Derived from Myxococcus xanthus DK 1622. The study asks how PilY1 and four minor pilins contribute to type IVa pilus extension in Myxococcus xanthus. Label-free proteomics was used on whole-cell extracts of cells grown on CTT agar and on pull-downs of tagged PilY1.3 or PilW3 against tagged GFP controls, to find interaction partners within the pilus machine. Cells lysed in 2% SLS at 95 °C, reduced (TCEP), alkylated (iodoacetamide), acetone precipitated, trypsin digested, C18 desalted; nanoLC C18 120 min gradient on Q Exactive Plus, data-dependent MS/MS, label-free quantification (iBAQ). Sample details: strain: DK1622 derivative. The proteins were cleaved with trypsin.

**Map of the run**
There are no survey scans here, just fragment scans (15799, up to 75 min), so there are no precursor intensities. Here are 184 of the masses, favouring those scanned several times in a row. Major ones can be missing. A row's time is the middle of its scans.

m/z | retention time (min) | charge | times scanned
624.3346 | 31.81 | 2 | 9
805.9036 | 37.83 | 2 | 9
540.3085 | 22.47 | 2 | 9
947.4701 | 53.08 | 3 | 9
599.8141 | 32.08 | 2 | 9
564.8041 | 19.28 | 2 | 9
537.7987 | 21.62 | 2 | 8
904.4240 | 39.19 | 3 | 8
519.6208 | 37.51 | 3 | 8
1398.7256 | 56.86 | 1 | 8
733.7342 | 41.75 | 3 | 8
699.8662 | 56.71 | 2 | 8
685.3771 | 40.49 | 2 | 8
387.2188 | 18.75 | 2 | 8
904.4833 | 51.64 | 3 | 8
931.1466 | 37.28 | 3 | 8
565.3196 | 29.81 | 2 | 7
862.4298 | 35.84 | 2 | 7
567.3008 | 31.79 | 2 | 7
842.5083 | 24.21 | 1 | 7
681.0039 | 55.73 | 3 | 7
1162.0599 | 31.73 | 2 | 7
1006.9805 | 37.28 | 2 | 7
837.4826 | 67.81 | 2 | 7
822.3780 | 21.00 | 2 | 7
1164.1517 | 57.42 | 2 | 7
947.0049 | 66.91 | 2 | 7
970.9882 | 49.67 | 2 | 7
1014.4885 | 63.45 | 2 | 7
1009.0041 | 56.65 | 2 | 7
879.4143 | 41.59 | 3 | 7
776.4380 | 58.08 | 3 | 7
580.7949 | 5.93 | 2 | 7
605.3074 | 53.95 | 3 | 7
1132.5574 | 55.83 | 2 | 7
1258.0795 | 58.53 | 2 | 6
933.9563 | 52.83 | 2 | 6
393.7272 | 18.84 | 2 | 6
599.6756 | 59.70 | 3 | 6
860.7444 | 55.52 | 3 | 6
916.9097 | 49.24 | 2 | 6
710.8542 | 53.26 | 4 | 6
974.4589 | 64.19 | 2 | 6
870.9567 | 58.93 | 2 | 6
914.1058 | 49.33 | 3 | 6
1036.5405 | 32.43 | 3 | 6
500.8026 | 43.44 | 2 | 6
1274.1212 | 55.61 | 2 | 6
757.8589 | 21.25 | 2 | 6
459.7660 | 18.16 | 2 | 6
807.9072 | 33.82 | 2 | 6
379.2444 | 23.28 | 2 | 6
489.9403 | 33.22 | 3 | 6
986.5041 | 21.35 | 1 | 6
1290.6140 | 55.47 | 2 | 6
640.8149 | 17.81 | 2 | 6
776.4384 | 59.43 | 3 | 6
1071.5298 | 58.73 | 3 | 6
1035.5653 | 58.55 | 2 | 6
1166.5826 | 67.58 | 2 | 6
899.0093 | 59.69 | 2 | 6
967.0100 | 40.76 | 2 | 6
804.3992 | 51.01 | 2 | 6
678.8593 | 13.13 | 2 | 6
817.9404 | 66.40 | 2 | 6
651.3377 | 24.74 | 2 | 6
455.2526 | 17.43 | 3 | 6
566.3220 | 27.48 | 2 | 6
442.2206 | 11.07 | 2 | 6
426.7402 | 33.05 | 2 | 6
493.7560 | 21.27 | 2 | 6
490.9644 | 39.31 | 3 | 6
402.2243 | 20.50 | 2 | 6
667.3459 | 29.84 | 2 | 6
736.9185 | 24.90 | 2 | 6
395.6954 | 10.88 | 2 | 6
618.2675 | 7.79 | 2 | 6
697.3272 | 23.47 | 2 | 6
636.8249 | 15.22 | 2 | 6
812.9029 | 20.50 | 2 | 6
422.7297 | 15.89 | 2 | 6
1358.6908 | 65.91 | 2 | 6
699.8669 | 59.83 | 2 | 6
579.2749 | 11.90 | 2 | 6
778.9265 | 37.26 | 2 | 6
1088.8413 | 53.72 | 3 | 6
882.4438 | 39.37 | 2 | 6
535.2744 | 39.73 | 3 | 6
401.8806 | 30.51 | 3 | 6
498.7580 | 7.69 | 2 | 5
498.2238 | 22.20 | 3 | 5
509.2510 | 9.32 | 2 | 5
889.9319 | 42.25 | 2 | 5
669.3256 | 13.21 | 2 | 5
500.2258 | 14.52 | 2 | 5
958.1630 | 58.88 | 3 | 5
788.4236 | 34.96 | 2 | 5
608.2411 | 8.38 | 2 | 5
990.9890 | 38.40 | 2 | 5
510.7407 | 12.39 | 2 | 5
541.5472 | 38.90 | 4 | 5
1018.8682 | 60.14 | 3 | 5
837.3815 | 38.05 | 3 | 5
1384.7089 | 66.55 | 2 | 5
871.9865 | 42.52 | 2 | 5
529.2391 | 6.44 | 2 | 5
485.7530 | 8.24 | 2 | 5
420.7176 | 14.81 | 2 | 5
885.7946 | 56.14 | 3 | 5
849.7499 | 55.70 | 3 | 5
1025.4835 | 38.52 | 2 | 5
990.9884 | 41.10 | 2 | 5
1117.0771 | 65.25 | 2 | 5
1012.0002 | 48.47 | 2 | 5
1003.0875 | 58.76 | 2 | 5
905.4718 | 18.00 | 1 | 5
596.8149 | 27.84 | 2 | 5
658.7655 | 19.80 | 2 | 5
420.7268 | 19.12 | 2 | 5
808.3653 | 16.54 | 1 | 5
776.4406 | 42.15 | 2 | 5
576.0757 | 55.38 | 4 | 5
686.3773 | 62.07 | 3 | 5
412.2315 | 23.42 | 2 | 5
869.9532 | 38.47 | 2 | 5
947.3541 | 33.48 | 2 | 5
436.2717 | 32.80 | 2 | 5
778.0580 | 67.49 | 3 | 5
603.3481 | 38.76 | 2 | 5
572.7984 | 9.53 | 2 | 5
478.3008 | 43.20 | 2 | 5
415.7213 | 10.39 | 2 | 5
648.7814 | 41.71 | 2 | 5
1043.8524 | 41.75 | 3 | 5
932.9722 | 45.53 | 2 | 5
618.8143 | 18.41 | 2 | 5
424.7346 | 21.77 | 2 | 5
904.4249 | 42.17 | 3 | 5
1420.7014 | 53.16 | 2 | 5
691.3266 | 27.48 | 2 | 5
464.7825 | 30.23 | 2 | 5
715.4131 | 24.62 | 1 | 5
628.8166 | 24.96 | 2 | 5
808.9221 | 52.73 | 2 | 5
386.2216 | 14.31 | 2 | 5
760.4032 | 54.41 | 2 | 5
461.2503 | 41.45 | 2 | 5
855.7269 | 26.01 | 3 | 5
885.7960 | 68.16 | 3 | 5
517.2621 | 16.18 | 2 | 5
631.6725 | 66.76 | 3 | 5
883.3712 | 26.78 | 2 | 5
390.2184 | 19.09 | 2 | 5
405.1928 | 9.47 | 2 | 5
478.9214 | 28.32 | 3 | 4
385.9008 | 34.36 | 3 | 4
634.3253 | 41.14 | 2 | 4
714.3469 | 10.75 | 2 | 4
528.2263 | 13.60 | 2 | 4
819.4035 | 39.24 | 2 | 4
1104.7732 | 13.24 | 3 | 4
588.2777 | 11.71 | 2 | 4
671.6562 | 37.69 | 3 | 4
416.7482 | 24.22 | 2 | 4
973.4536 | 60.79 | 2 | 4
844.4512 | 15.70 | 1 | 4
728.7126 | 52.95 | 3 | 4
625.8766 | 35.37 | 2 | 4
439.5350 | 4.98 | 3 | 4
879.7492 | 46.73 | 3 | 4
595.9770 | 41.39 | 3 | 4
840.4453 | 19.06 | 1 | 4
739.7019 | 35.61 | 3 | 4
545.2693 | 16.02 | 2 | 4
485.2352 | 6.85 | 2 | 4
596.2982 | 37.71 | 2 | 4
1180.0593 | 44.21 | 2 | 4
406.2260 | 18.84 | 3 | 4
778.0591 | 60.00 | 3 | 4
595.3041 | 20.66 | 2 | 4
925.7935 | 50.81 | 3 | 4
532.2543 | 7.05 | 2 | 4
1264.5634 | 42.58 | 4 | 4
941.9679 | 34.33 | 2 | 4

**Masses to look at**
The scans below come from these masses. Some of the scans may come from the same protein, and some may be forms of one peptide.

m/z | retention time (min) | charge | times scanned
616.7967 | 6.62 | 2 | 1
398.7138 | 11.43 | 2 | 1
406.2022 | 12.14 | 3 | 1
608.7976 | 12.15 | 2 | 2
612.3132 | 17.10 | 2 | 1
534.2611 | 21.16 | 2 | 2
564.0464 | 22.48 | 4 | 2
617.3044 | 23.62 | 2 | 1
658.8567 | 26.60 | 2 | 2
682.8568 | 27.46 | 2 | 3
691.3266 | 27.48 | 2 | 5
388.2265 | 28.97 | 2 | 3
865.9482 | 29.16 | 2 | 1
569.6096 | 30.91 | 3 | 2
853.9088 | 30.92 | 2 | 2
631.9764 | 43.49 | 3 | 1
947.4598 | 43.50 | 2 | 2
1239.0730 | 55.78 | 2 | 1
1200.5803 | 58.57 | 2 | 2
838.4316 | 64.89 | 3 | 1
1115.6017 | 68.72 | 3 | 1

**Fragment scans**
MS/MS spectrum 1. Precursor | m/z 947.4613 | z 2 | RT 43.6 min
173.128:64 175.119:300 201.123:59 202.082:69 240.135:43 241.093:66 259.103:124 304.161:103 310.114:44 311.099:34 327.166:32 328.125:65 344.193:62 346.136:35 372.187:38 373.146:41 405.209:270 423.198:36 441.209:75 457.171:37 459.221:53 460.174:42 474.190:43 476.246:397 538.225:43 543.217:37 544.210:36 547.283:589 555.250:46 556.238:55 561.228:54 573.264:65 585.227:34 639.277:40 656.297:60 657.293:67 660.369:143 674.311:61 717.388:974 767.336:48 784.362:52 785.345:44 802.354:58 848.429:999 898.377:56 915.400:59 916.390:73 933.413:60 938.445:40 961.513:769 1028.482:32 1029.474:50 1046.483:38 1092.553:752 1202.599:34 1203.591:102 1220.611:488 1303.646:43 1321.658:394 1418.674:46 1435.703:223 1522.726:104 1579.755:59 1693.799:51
Proposed sequence: LSGGGSNTQMLMGLAATER
Estimated confidence: firm
What each peak is: 173.13 a2; 175.12 y1; 201.12 b2; 202.08 internal SN; 240.14 b3-H2O; 241.09 internal GSN-H2O; 259.10 internal GSN; 304.16 y2; 344.19 a5; 372.19 b5; 405.21 y3; 441.21 b6-H2O; 459.22 b6; 476.25 y4; 547.28 y5; 555.25 b7-H2O; 556.24 b7-NH3; 573.26 b7; 656.30 b8-H2O; 660.37 y6; 674.31 b8; 717.39 y7; 784.36 b9-H2O; 785.35 b9-NH3; 848.43 y8; 915.40 b10-H2O; 916.39 b10-NH3; 933.41 b10; 961.51 y9; 1028.48 b11-H2O; 1029.47 b11-NH3; 1092.55 y10; 1202.60 y11-H2O; 1203.59 y11-NH3; 1220.61 y11; 1303.65 y12-H2O; 1321.66 y12; 1418.67 b15; 1435.70 y13; 1522.73 y14; 1579.76 y15; 1693.80 y17

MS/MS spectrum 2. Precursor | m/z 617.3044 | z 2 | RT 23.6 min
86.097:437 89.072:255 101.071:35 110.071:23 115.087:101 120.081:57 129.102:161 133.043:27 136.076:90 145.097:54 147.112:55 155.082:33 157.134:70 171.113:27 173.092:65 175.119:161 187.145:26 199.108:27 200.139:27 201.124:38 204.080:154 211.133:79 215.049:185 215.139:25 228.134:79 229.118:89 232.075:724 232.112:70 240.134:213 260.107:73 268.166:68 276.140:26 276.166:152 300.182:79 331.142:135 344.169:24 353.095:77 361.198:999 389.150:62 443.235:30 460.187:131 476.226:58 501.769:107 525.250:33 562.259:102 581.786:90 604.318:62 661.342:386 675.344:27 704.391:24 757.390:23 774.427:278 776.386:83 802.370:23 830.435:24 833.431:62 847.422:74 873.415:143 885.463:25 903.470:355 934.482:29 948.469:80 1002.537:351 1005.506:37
Proposed sequence: AC[Carbamidomethyl]VELGKDWR
Estimated confidence: firm
What each peak is: 86.10 immonium L/I; 133.04 immonium C(cam); 171.11 internal LG; 175.12 y1; 201.12 internal VE-CO; 204.08 a2; 229.12 internal VE; 232.08 b2; 232.11 internal C[Carbamidomethyl]V-CO; 260.11 internal C[Carbamidomethyl]V; 331.14 b3; 344.17 y2-NH3; 361.20 y2; 389.15 internal C[Carbamidomethyl]VE; 443.24 y7-H2O 2+; 460.19 b4; 476.23 y3; 501.77 y8 2+; 581.79 y9 2+; 604.32 y4; 661.34 y5; 774.43 y6; 873.42 b8; 885.46 y7-H2O; 903.47 y7; 1002.54 y8

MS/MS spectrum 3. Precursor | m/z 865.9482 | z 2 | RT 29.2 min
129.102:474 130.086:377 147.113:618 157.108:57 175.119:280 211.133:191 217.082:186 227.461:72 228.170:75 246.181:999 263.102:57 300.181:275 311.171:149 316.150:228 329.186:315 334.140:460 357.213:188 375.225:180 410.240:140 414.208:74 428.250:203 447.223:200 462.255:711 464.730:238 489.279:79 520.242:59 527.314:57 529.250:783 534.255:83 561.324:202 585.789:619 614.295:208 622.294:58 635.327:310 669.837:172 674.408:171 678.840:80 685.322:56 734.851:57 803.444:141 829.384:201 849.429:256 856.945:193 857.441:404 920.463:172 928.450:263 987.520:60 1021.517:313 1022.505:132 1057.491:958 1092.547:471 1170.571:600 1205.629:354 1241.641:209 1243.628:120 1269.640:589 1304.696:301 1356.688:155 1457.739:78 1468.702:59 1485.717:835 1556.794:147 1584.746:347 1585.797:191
Proposed sequence: RAGEAEASGVELVSEVK
Estimated confidence: firm
What each peak is: 129.10 y1-H2O; 130.09 y1-NH3; 147.11 y1; 217.08 internal SE; 228.17 y2-H2O; 246.18 y2; 316.15 internal VSE; 357.21 y3-H2O; 375.23 y3; 414.21 b4; 462.26 y4; 464.73 b10 2+; 520.24 b11-H2O 2+; 529.25 b11 2+; 561.32 y5; 585.79 b12 2+; 614.30 b6; 635.33 b13 2+; 669.84 b14-H2O 2+; 674.41 y6; 678.84 b14 2+; 685.32 b7; 734.85 b15-NH3 2+; 803.44 y7; 829.38 b9; 856.95 precursor-H2O 2+; 857.44 precursor-NH3 2+; 928.45 b10; 1057.49 b11; 1170.57 b12; 1241.64 a13; 1269.64 b13; 1356.69 b14; 1468.70 b15-NH3; 1485.72 b15; 1556.79 y16-H2O
Probable co-eluting peptide: VASAVVIATAGTGAEMKR, charge 2, m/z 866.48; its peaks: 175.12 y1; 428.25 b5; 849.43 y8; 920.46 y9; 1092.55 y11; 1205.63 y12; 1304.70 y13

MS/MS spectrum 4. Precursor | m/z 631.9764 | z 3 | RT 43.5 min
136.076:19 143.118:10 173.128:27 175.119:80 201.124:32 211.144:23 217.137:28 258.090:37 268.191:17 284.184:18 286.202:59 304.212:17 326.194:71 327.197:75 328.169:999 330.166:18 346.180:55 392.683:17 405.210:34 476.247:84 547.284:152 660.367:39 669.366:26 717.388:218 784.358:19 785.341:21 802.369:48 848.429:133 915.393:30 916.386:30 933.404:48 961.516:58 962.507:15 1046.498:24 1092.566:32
Same neutral mass as scan 1, in a different charge state and at about the same time. Shared peaks include that scan's y1, y3, y4, y5, y6, y7, y8 and y9.
Proposed sequence: LSGGGSNTQMLMGLAATER
Estimated confidence: firm
What each peak is: 173.13 a2; 175.12 y1; 201.12 b2; 405.21 y3; 476.25 y4; 547.28 y5; 660.37 y6; 717.39 y7; 784.36 b9-H2O; 785.34 b9-NH3; 802.37 b9; 848.43 y8; 915.39 b10-H2O; 916.39 b10-NH3; 933.40 b10; 961.52 y9; 1046.50 b11

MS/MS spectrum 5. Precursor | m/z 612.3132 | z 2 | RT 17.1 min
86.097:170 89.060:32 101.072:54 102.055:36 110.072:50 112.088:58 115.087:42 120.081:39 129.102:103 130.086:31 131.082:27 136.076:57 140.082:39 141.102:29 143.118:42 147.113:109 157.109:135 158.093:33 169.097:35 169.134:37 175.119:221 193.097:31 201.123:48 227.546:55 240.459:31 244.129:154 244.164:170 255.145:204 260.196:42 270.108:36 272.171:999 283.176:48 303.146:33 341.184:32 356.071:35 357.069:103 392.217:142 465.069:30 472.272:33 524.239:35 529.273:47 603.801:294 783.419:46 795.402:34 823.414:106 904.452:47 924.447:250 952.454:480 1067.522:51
Proposed sequence: RYFVEGAEPR
Estimated confidence: firm
What each peak is: 102.06 immonium E; 112.09 immonium R-NH3; 120.08 immonium F; 136.08 immonium Y; 157.11 y1-H2O; 158.09 y1-NH3; 175.12 y1; 255.15 y2-NH3; 272.17 y2; 303.15 b2-NH3; 529.27 y5; 603.80 precursor-NH3 2+; 823.41 b7; 904.45 y8; 952.45 b8; 1067.52 y9

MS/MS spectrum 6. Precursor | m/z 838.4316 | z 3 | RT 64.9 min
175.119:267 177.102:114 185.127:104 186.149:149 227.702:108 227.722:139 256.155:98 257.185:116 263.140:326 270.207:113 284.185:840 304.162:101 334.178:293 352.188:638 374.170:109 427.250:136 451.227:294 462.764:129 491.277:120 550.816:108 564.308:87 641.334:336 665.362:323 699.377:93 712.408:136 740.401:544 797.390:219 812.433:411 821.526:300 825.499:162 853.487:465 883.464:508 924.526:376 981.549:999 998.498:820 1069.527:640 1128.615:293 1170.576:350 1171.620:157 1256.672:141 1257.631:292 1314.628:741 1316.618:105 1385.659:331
Proposed sequence: RLGEGQVLAGFAGSTADAFTLFER
Estimated confidence: firm
What each peak is: 175.12 y1; 185.13 internal LA; 304.16 y2; 427.25 b8 2+; 451.23 y3; 462.76 b9 2+; 491.28 b10 2+; 564.31 y4; 641.33 b6; 665.36 y5; 712.41 a7; 740.40 b7; 812.43 y6; 853.49 b8; 883.46 y7; 924.53 b9; 981.55 b10; 998.50 y8; 1069.53 y9; 1128.62 b11; 1170.58 y10; 1256.67 b13; 1257.63 y11; 1314.63 y12; 1385.66 y13

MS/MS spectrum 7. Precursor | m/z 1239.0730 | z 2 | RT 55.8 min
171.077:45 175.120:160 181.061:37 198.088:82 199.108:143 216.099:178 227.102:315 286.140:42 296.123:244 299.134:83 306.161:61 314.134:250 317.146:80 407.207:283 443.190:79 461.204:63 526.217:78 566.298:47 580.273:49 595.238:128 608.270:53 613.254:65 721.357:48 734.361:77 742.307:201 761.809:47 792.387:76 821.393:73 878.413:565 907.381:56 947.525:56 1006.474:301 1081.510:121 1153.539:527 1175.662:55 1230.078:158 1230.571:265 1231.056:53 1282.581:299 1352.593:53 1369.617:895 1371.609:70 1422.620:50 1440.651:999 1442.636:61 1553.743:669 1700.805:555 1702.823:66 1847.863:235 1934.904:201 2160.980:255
Proposed sequence: QSTPESFFLASEFQGSNNVTMR
Estimated confidence: firm
What each peak is: 175.12 y1; 198.09 b2-H2O; 199.11 internal TP; 216.10 b2; 227.10 internal PE; 286.14 internal STP; 296.12 internal PES-H2O; 299.13 b3-H2O; 306.16 y2; 314.13 internal PES; 317.15 b3; 407.21 y3; 461.20 internal PESF; 526.22 b5-NH3; 608.27 internal PESFF; 721.36 internal PESFFL; 734.36 y6; 821.39 y7; 878.41 y8; 907.38 b8-NH3; 1006.47 y9; 1153.54 y10; 1230.08 precursor-H2O 2+; 1230.57 precursor-H2O 2+ 13C; 1282.58 y11; 1352.59 y12-NH3; 1369.62 y12; 1440.65 y13; 1553.74 y14; 1700.81 y15; 1847.86 y16; 1934.90 y17

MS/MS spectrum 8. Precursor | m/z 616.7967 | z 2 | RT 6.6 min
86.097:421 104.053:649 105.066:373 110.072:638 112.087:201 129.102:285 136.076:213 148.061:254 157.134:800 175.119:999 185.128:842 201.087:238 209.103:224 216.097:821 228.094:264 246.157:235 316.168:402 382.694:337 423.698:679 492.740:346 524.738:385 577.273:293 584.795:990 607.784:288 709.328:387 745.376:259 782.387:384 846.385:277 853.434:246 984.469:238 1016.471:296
Proposed sequence: ALMAHTQM[Oxidation]SAR
Estimated confidence: firm
What each peak is: 86.10 immonium L/I; 104.05 immonium M; 110.07 immonium H; 112.09 immonium R-NH3; 157.13 a2; 175.12 y1; 185.13 b2; 209.10 internal AH; 246.16 y2; 316.17 b3; 423.70 y7 2+; 492.74 y9-CH4SO 2+; 524.74 y9 2+; 584.80 precursor-CH4SO 2+; 709.33 y6; 782.39 y7-CH4SO; 846.39 y7; 984.47 y9-CH4SO

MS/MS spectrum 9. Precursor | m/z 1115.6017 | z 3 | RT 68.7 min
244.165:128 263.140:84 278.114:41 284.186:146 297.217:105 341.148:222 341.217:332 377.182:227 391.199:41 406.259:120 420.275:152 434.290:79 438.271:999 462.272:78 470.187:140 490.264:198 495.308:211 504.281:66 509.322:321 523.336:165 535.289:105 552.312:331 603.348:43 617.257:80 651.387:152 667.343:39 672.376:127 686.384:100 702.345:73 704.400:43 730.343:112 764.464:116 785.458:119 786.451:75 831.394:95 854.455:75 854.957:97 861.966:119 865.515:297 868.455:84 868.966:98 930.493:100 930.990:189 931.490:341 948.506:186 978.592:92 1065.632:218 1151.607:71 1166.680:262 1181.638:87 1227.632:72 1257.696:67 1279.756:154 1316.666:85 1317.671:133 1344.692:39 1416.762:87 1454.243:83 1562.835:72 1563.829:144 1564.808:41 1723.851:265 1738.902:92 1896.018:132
Proposed sequence: VYNLITVYNAGIGAPGADEFLTSLTLVNPPPK
Estimated confidence: firm
What each peak is: 244.17 y2; 263.14 b2; 278.11 internal YN; 341.15 internal PGAD; 341.22 y3; 377.18 b3; 391.20 internal YNL; 438.27 y4; 462.27 a4; 470.19 internal PGADE; 490.26 b4; 504.28 internal YNLI; 535.29 y5-NH3; 552.31 y5; 603.35 b5; 617.26 internal PGADEF; 651.39 y6; 686.38 b6-H2O; 704.40 b6; 764.46 y7; 785.46 b7-H2O; 786.45 b7-NH3; 865.52 y8; 948.51 y18 2+; 978.59 y9; 1065.63 y10; 1151.61 b10; 1166.68 y11; 1279.76 y12; 1896.02 y18

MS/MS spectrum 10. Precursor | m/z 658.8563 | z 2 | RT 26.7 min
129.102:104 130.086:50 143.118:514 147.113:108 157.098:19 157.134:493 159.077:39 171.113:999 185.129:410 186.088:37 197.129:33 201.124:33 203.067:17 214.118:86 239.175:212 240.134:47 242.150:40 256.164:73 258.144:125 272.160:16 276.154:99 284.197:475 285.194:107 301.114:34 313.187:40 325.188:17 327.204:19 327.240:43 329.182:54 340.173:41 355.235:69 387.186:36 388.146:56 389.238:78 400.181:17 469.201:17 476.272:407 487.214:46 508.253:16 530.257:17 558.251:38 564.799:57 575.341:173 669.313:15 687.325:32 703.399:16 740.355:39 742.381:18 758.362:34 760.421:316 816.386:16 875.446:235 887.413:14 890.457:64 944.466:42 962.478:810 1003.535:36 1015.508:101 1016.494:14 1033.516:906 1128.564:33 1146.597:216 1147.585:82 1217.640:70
Proposed sequence: VAIASDGQVSLEK
Estimated confidence: firm
What each peak is: 129.10 y1-H2O; 130.09 y1-NH3; 143.12 a2; 147.11 y1; 157.13 internal AI-CO; 159.08 internal AS; 171.11 b2; 185.13 internal AI; 186.09 internal GQ; 201.12 internal SL; 203.07 internal SD; 256.16 internal AIA; 258.14 y2-H2O; 272.16 internal IAS; 276.15 y2; 284.20 b3; 301.11 internal DGQ; 327.24 a4; 355.24 b4; 387.19 internal IASD; 388.15 internal SDGQ; 389.24 y3; 400.18 internal DGQV; 476.27 y4; 508.25 y10-H2O 2+; 564.80 y11-H2O 2+; 575.34 y5; 703.40 y6; 742.38 b8; 760.42 y7; 875.45 y8; 944.47 y9-H2O; 962.48 y9; 1015.51 y10-H2O; 1016.49 y10-NH3; 1033.52 y10; 1146.60 y11; 1217.64 y12

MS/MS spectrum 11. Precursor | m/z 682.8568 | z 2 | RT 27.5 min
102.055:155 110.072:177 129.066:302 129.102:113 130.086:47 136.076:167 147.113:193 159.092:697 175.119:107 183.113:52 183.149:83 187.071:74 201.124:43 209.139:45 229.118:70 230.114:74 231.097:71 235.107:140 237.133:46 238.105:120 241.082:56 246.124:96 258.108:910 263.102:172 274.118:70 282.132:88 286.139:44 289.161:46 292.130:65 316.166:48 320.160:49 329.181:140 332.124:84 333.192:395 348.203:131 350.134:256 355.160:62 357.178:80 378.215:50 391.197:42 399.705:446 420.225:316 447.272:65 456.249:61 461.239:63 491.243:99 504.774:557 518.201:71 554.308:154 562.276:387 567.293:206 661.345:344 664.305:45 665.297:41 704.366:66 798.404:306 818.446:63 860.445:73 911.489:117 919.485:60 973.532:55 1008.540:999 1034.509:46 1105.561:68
Proposed sequence: AGEVPLHVAAMGGR
Estimated confidence: firm
What each peak is: 102.06 immonium E; 110.07 immonium H; 129.07 b2; 175.12 y1; 187.07 internal GE; 201.12 internal EV-CO; 209.14 internal HV-CO; 229.12 internal EV; 230.11 a3; 237.13 internal HV; 258.11 b3; 286.14 internal GEV; 289.16 y3; 329.18 a4; 348.20 internal PLH; 357.18 b4; 391.20 y8-NH3 2+; 399.71 y8 2+; 447.27 internal VPLH; 456.25 y9 2+; 491.24 y5; 504.77 y10 2+; 554.31 y11 2+; 562.28 y6; 567.29 b12 2+; 661.35 y7; 704.37 b7; 798.40 y8; 911.49 y9; 1008.54 y10

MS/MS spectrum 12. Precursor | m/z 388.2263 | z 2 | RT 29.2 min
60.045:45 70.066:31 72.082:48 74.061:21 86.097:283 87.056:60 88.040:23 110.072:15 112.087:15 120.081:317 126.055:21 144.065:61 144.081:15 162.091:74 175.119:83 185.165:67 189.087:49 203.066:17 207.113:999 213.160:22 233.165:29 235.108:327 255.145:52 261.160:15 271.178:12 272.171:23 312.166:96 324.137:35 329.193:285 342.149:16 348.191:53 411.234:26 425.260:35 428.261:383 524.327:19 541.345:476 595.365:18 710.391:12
Proposed sequence: SFLVGPR
Estimated confidence: firm
What each peak is: 60.05 a1; 70.07 immonium P; 72.08 immonium V; 86.10 immonium L/I; 112.09 immonium R-NH3; 120.08 immonium F; 175.12 y1; 185.17 internal LV-CO; 207.11 a2; 213.16 internal LV; 233.17 internal FL-CO; 235.11 b2; 255.15 y2-NH3; 261.16 internal FL; 271.18 y5 2+; 272.17 y2; 312.17 y3-NH3; 329.19 y3; 348.19 b3; 411.23 y4-NH3; 428.26 y4; 541.35 y5
Probable co-eluting peptide: DTFSDAVHLR, charge 3, m/z 387.53; its peaks: 425.26 y3; 524.33 y4; 595.37 y5; 710.39 y6

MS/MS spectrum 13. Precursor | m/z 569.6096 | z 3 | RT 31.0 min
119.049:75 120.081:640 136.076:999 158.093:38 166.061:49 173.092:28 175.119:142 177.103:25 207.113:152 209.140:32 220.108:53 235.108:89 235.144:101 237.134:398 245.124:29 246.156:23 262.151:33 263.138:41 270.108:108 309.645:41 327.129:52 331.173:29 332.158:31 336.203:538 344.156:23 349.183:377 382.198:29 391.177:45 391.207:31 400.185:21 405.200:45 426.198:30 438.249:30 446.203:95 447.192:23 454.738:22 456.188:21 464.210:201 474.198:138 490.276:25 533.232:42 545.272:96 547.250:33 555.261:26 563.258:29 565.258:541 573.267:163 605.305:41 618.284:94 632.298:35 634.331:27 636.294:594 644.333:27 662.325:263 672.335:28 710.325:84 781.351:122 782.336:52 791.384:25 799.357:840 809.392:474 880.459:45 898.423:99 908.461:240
Proposed sequence: VHVPGDGFVYATDSSR
Estimated confidence: firm
What each peak is: 120.08 immonium F; 136.08 immonium Y; 158.09 y1-NH3; 173.09 internal AT; 175.12 y1; 207.11 internal YA-CO; 209.14 a2; 235.11 internal YA; 235.14 internal VY-CO; 237.13 b2; 245.12 y2-NH3; 262.15 y2; 263.14 internal VY; 270.11 internal PGD; 309.65 y6-H2O 2+; 327.13 internal PGDG; 331.17 y3-H2O; 332.16 y3-NH3; 336.20 b3; 349.18 y3; 391.18 y7-H2O 2+; 391.21 internal HVPG; 400.19 y7 2+; 405.20 b8 2+; 446.20 y4-H2O; 454.74 b9 2+; 464.21 y4; 474.20 internal PGDGF; 490.28 b5; 547.25 y5-H2O; 565.26 y5; 573.27 internal PGDGFV; 605.31 b6; 618.28 y6-H2O; 634.33 a7; 636.29 y6; 662.33 b7; 781.35 y7-H2O; 782.34 y7-NH3; 791.38 b8-H2O; 799.36 y7; 809.39 b8; 898.42 y8; 908.46 b9

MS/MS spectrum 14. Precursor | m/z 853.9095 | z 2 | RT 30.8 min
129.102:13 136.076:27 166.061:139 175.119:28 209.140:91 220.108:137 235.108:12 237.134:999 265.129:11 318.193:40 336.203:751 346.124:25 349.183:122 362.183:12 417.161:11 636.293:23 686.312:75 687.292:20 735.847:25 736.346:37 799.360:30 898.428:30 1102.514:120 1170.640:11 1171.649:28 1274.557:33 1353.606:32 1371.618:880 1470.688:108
The same neutral mass as scan 13, in a different charge state and at about the same time. The peaks in common include scan 13's b2, b3, y1, y3, y6, y7 and y8.
Proposed sequence: VHVPGDGFVYATDSSR
Estimated confidence: firm
What each peak is: 136.08 immonium Y; 175.12 y1; 209.14 a2; 235.11 internal YA; 237.13 b2; 318.19 b3-H2O; 336.20 b3; 349.18 y3; 636.29 y6; 686.31 y13 2+; 735.85 y14 2+; 736.35 y14 2+ 13C; 799.36 y7; 898.43 y8; 1102.51 y10; 1274.56 y12; 1353.61 y13-H2O; 1371.62 y13; 1470.69 y14

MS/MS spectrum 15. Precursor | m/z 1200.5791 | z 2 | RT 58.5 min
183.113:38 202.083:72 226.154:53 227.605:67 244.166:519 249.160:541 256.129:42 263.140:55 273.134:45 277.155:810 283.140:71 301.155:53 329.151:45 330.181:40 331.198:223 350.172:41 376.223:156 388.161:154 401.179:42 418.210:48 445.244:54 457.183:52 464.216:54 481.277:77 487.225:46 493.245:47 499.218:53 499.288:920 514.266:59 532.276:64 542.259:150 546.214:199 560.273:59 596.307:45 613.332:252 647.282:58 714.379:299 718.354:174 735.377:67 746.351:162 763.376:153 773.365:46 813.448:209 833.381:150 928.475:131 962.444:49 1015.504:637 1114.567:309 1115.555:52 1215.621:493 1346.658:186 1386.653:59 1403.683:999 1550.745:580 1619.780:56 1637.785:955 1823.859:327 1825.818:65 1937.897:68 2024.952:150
Proposed sequence: LYVSNWSFGMTVSDVTNPASPK
Estimated confidence: firm
What each peak is: 202.08 internal SN; 226.15 y2-H2O; 244.17 y2; 249.16 a2; 256.13 internal PAS; 263.14 internal YV; 277.16 b2; 283.14 internal NPA; 331.20 y3; 350.17 internal YVS; 376.22 b3; 388.16 internal SNW; 445.24 b4-H2O; 464.22 internal YVSN; 481.28 y5-H2O; 499.29 y5; 560.27 b5-NH3; 596.31 y6-NH3; 613.33 y6; 714.38 y7; 735.38 a6; 746.35 b6-NH3; 763.38 b6; 813.45 y8; 833.38 b7-NH3; 928.48 y9; 1015.50 y10; 1114.57 y11; 1215.62 y12; 1346.66 y13; 1386.65 y14-NH3; 1403.68 y14; 1550.75 y15; 1619.78 y16-H2O; 1637.79 y16; 1823.86 y17; 1937.90 y18; 2024.95 y19

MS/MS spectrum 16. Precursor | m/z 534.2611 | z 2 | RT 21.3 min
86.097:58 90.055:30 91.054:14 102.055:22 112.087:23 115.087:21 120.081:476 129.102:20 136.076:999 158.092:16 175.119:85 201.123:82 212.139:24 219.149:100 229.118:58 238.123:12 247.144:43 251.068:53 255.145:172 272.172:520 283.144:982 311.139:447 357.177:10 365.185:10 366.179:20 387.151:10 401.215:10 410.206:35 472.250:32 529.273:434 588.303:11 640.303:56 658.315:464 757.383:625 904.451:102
Against scan 5, the neutral mass is about 156.10 Da lighter. The peaks in common include that scan's y1, y2, y5 and y8.
Proposed sequence: YFVEGAEPR
Estimated confidence: firm
What each peak is: 102.06 immonium E; 112.09 immonium R-NH3; 120.08 immonium F; 136.08 immonium Y; 158.09 y1-NH3; 175.12 y1; 201.12 internal VE-CO; 219.15 internal FV-CO; 229.12 internal VE; 247.14 internal FV; 255.15 y2-NH3; 272.17 y2; 283.14 a2; 311.14 b2; 357.18 internal VEGA; 387.15 internal EGAE; 401.22 y3; 410.21 b3; 472.25 y4; 529.27 y5; 640.30 y6-H2O; 658.32 y6; 757.38 y7; 904.45 y8

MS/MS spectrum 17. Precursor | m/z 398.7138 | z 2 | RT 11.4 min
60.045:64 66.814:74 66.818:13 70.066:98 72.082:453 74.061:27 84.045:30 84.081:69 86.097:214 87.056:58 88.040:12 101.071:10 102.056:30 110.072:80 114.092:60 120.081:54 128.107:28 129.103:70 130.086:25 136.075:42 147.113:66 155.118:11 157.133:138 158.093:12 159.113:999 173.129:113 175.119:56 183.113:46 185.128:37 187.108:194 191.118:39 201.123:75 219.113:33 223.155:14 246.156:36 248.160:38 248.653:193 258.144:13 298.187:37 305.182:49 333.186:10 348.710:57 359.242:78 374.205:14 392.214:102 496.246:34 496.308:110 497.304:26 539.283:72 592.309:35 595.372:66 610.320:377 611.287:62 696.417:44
Proposed sequence: SVAFSGTK
Estimated confidence: firm
What each peak is: 60.05 a1; 72.08 immonium V; 74.06 immonium T; 84.08 immonium K-NH3; 120.08 immonium F; 129.10 y1-H2O; 130.09 y1-NH3; 147.11 y1; 159.11 a2; 187.11 b2; 191.12 internal AF-CO; 219.11 internal AF; 248.16 y2; 258.14 b3; 305.18 y3; 374.21 y4-H2O; 392.21 y4; 539.28 y5; 592.31 y6-H2O; 610.32 y6

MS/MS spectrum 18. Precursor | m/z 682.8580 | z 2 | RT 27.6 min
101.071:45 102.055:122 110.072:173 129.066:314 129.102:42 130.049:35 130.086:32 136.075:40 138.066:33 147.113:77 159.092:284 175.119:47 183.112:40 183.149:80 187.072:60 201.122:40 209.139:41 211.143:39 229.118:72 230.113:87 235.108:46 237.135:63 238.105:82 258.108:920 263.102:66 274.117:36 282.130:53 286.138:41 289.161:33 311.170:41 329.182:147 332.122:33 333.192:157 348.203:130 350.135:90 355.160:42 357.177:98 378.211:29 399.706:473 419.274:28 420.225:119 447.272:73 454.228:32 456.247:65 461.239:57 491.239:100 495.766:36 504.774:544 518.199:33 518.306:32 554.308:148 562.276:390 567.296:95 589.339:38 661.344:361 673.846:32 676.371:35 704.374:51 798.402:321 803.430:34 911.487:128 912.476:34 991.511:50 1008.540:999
The same precursor as scan 11 and at about the same time. Shared peaks include scan 11's y7, y8, y8 2+, y9, y9 2+, y10, y10 2+ and y11 2+.
Proposed sequence: AGEVPLHVAAMGGR
Estimated confidence: firm
What each peak is: 101.07 a2; 102.06 immonium E; 110.07 immonium H; 129.07 b2; 175.12 y1; 183.15 internal PL-CO; 187.07 internal GE; 201.12 internal EV-CO; 209.14 internal HV-CO; 211.14 internal PL; 229.12 internal EV; 230.11 a3; 237.14 internal HV; 258.11 b3; 286.14 internal GEV; 289.16 y3; 329.18 a4; 348.20 internal PLH; 357.18 b4; 399.71 y8 2+; 447.27 internal VPLH; 454.23 b5; 456.25 y9 2+; 491.24 y5; 504.77 y10 2+; 518.31 internal PLHVA; 554.31 y11 2+; 562.28 y6; 567.30 b12 2+; 661.34 y7; 704.37 b7; 798.40 y8; 911.49 y9; 991.51 y10-NH3; 1008.54 y10

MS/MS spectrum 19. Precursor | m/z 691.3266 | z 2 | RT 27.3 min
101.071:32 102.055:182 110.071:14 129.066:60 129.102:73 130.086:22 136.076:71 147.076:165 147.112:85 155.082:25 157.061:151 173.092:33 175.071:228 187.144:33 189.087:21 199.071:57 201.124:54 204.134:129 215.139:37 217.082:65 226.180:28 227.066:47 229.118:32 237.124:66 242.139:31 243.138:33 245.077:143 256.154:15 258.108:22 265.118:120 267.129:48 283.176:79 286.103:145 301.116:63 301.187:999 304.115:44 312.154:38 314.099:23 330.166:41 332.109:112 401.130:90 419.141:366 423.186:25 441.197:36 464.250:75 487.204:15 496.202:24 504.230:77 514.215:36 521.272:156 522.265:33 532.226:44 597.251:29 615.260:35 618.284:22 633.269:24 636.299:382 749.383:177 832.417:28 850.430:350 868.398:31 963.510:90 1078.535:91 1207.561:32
Proposed sequence: SSEDITLDGYPGK
Estimated confidence: firm
What each peak is: 102.06 immonium E; 129.10 y1-H2O; 130.09 y1-NH3; 136.08 immonium Y; 147.08 a2; 147.11 y1; 155.08 internal PG; 157.06 b2-H2O; 175.07 b2; 187.14 internal IT-CO; 189.09 internal SE-CO; 199.07 internal SE-H2O; 201.12 internal DI-CO; 204.13 y2; 215.14 internal IT; 217.08 internal SE; 227.07 internal ED-H2O; 229.12 internal DI; 245.08 internal ED; 283.18 y3-H2O; 286.10 b3-H2O; 301.19 y3; 304.12 b3; 312.15 internal DIT-H2O; 314.10 internal SED-H2O; 330.17 internal DIT; 332.11 internal SED; 401.13 b4-H2O; 419.14 b4; 464.25 y4; 504.23 a5; 514.22 b5-H2O; 521.27 y5; 532.23 b5; 615.26 b6-H2O; 618.28 y6-H2O; 633.27 b6; 636.30 y6; 749.38 y7; 832.42 y8-H2O; 850.43 y8; 963.51 y9; 1078.54 y10

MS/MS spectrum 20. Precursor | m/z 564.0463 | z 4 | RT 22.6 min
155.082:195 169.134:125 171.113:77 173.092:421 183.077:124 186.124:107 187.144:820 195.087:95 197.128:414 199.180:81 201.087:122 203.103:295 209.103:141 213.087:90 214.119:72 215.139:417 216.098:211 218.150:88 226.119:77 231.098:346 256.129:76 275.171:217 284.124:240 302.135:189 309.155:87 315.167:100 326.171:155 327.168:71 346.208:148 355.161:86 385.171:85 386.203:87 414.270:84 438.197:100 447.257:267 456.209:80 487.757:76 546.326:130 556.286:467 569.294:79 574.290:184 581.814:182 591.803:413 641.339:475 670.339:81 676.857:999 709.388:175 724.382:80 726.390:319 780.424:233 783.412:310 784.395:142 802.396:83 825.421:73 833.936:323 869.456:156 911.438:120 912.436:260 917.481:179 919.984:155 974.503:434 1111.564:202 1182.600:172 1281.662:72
Proposed sequence: LTEATATNVAVAHGHAYVTAGAK
Estimated confidence: firm
What each peak is: 155.08 internal AT-H2O; 171.11 internal VA; 173.09 internal AT; 183.08 internal EA-H2O; 186.12 internal NV-CO; 187.14 a2; 195.09 internal HG; 197.13 b2-H2O; 201.09 internal EA; 203.10 internal TE-CO; 209.10 internal AH; 213.09 internal TE-H2O; 214.12 internal NV; 215.14 b2; 216.10 internal TN; 218.15 y2; 231.10 internal TE; 275.17 y3; 284.12 internal TEA-H2O; 302.14 internal TEA; 315.17 internal TNV; 326.17 b3-H2O; 346.21 y4; 386.20 internal ATNV; 447.26 y5; 487.76 y10 2+; 546.33 y6; 556.29 y11 2+; 569.29 b6-H2O; 591.80 y12 2+; 641.34 y13 2+; 670.34 b7-H2O; 676.86 y14 2+; 709.39 y7; 726.39 y15 2+; 780.42 y8; 783.41 y16 2+; 802.40 b8; 825.42 y17-NH3 2+; 833.94 y17 2+; 869.46 y18 2+; 917.48 y9; 919.98 y19 2+; 974.50 y10; 1111.56 y11; 1182.60 y12; 1281.66 y13

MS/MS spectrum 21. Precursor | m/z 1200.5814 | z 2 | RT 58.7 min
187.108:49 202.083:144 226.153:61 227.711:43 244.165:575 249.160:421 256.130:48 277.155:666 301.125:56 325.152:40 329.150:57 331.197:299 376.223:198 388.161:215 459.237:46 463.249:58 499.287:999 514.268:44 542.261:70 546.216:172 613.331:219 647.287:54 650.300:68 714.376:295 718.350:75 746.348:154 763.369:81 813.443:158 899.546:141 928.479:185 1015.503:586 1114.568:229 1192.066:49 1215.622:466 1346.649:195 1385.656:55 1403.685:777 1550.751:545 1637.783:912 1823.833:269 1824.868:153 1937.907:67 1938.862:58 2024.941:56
Same precursor as scan 15 and at about the same time. The peaks in common include scan 15's y11, y12, y13, y14, y15, y16, y18 and y19.
Proposed sequence: LYVSNWSFGMTVSDVTNPASPK
Estimated confidence: firm
What each peak is: 187.11 internal VS; 202.08 internal SN; 226.15 y2-H2O; 244.17 y2; 249.16 a2; 256.13 internal PAS; 277.16 b2; 331.20 y3; 376.22 b3; 388.16 internal SNW; 463.25 b4; 499.29 y5; 613.33 y6; 714.38 y7; 746.35 b6-NH3; 763.37 b6; 813.44 y8; 928.48 y9; 1015.50 y10; 1114.57 y11; 1192.07 precursor-NH3 2+; 1215.62 y12; 1346.65 y13; 1385.66 b12; 1403.69 y14; 1550.75 y15; 1637.78 y16; 1937.91 y18; 2024.94 y19

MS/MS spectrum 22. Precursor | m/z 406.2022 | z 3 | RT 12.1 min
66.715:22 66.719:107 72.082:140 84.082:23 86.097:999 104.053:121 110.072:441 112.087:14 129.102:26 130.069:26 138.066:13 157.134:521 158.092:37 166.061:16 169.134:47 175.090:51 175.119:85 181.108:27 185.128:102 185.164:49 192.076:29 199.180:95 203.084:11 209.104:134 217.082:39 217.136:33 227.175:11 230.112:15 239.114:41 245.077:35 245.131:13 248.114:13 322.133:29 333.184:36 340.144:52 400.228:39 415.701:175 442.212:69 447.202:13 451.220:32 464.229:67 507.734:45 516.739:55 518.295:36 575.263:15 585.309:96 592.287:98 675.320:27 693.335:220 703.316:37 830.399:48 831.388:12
Against scan 8, the neutral mass is about 15.99 Da lighter. Shared peaks include scan 8's b2 and y1. Moved by the same mass, divided by the ion's charge: that scan's y6 to 693.34, y7 to 830.40, y7 2+ to 415.70, y9 2+ to 516.74.
Proposed sequence: ALMAHTQMSAR
Estimated confidence: firm
What each peak is: 86.10 immonium L/I; 104.05 immonium M; 110.07 immonium H; 112.09 immonium R-NH3; 157.13 a2; 158.09 y1-NH3; 175.09 internal MA-CO; 175.12 y1; 181.11 internal AH-CO; 185.13 b2; 203.08 internal MA; 209.10 internal AH; 217.14 internal LM-CO; 230.11 internal TQ; 239.11 internal HT; 245.13 internal LM; 333.18 y3; 340.14 internal MAH; 415.70 y7 2+; 442.21 y8-H2O 2+; 447.20 y4-NH3; 451.22 y8 2+; 464.23 y4; 507.73 y9-H2O 2+; 516.74 y9 2+; 575.26 y5-NH3; 592.29 y5; 675.32 y6-H2O; 693.34 y6; 830.40 y7

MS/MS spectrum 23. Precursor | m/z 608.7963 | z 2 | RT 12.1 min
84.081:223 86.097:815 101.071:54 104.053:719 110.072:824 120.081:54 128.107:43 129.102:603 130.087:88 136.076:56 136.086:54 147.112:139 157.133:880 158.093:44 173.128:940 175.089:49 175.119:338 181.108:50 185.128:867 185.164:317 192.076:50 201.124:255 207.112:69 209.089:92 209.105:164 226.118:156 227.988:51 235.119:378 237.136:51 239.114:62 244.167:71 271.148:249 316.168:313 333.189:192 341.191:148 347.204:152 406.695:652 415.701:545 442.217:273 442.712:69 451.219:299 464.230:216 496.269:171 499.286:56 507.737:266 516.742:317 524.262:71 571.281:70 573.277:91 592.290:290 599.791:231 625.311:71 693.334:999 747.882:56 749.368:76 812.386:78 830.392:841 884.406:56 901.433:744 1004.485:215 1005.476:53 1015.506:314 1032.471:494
Same neutral mass as scan 22, at another charge and at about the same time. Shared peaks include scan 22's y3, y4, y5, y6, y7, y7 2+, y8 2+ and y9 2+.
Proposed sequence: ALMAHTQMSAR
Estimated confidence: good
What each peak is: 86.10 immonium L/I; 101.07 immonium Q; 104.05 immonium M; 110.07 immonium H; 157.13 a2; 158.09 y1-NH3; 175.12 y1; 181.11 internal AH-CO; 185.13 b2; 209.11 internal AH; 239.11 internal HT; 316.17 b3; 333.19 y3; 406.70 y7-H2O 2+; 415.70 y7 2+; 442.22 y8-H2O 2+; 442.71 b8 2+; 451.22 y8 2+; 464.23 y4; 496.27 a5; 507.74 y9-H2O 2+; 516.74 y9 2+; 524.26 b5; 573.28 y10 2+; 592.29 y5; 599.79 precursor-H2O 2+; 625.31 b6; 693.33 y6; 812.39 y7-H2O; 830.39 y7; 884.41 b8; 901.43 y8; 1032.47 y9

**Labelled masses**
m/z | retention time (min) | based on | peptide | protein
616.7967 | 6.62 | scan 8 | ALMAHTQM[Oxidation]SAR | hslV
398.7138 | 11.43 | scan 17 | SVAFSGTK | Lipoprotein (Q1D9N0)
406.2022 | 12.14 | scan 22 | ALMAHTQMSAR | hslV
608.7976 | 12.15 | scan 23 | ALMAHTQMSAR | hslV
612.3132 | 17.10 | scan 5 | RYFVEGAEPR | Lipoprotein (Q1D9N0)
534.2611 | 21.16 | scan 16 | YFVEGAEPR | Lipoprotein (Q1D9N0)
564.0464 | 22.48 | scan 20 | LTEATATNVAVAHGHAYVTAGAK | Lipoprotein (Q1D9N0)
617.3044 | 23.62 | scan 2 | AC[Carbamidomethyl]VELGKDWR | hslV
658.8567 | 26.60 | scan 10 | VAIASDGQVSLEK | hslV
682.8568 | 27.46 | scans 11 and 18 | AGEVPLHVAAMGGR | Lipoprotein (Q1D9N0)
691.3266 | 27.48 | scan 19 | SSEDITLDGYPGK | Lipoprotein (Q1CXU6)
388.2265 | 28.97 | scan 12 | SFLVGPR | Lipoprotein (Q1CXU6)
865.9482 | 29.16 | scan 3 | RAGEAEASGVELVSEVK | Lipoprotein (Q1D9N0)
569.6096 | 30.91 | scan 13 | VHVPGDGFVYATDSSR | Lipoprotein (Q1D9N0)
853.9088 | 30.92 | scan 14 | VHVPGDGFVYATDSSR | Lipoprotein (Q1D9N0)
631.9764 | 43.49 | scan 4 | LSGGGSNTQMLMGLAATER | Lipoprotein (Q1D9N0)
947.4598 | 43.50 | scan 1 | LSGGGSNTQMLMGLAATER | Lipoprotein (Q1D9N0)
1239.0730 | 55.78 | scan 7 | QSTPESFFLASEFQGSNNVTMR | Lipoprotein (Q1D9N0)
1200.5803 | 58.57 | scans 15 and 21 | LYVSNWSFGMTVSDVTNPASPK | Lipoprotein (Q1D9N0)
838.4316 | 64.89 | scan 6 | RLGEGQVLAGFAGSTADAFTLFER | hslV
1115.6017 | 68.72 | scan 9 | VYNLITVYNAGIGAPGADEFLTSLTLVNPPPK | Lipoprotein (Q1CXU6)

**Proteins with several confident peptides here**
- Scans 1, 3, 4, 5, 7, 11, 13, 14, 15, 16, 17, 18, 20 and 21: 10 peptides of Lipoprotein (MXAN_2423, Q1D9N0). These scans cover residues 75-115, 155-194, 300-345, 407-414 and 462-477 of its 487 residues.
- Scans 2, 6, 8, 10, 22 and 23: 4 peptides of ATP-dependent protease subunit HslV (hslV, Q1D802). These scans cover residues 16-28, 40-63, 78-87 and 139-149 of its 175 residues.
- Scans 9, 12 and 19: 3 peptides of Lipoprotein (MXAN_6660, Q1CXU6). These scans cover residues 140-152 and 167-205 of its 250 residues.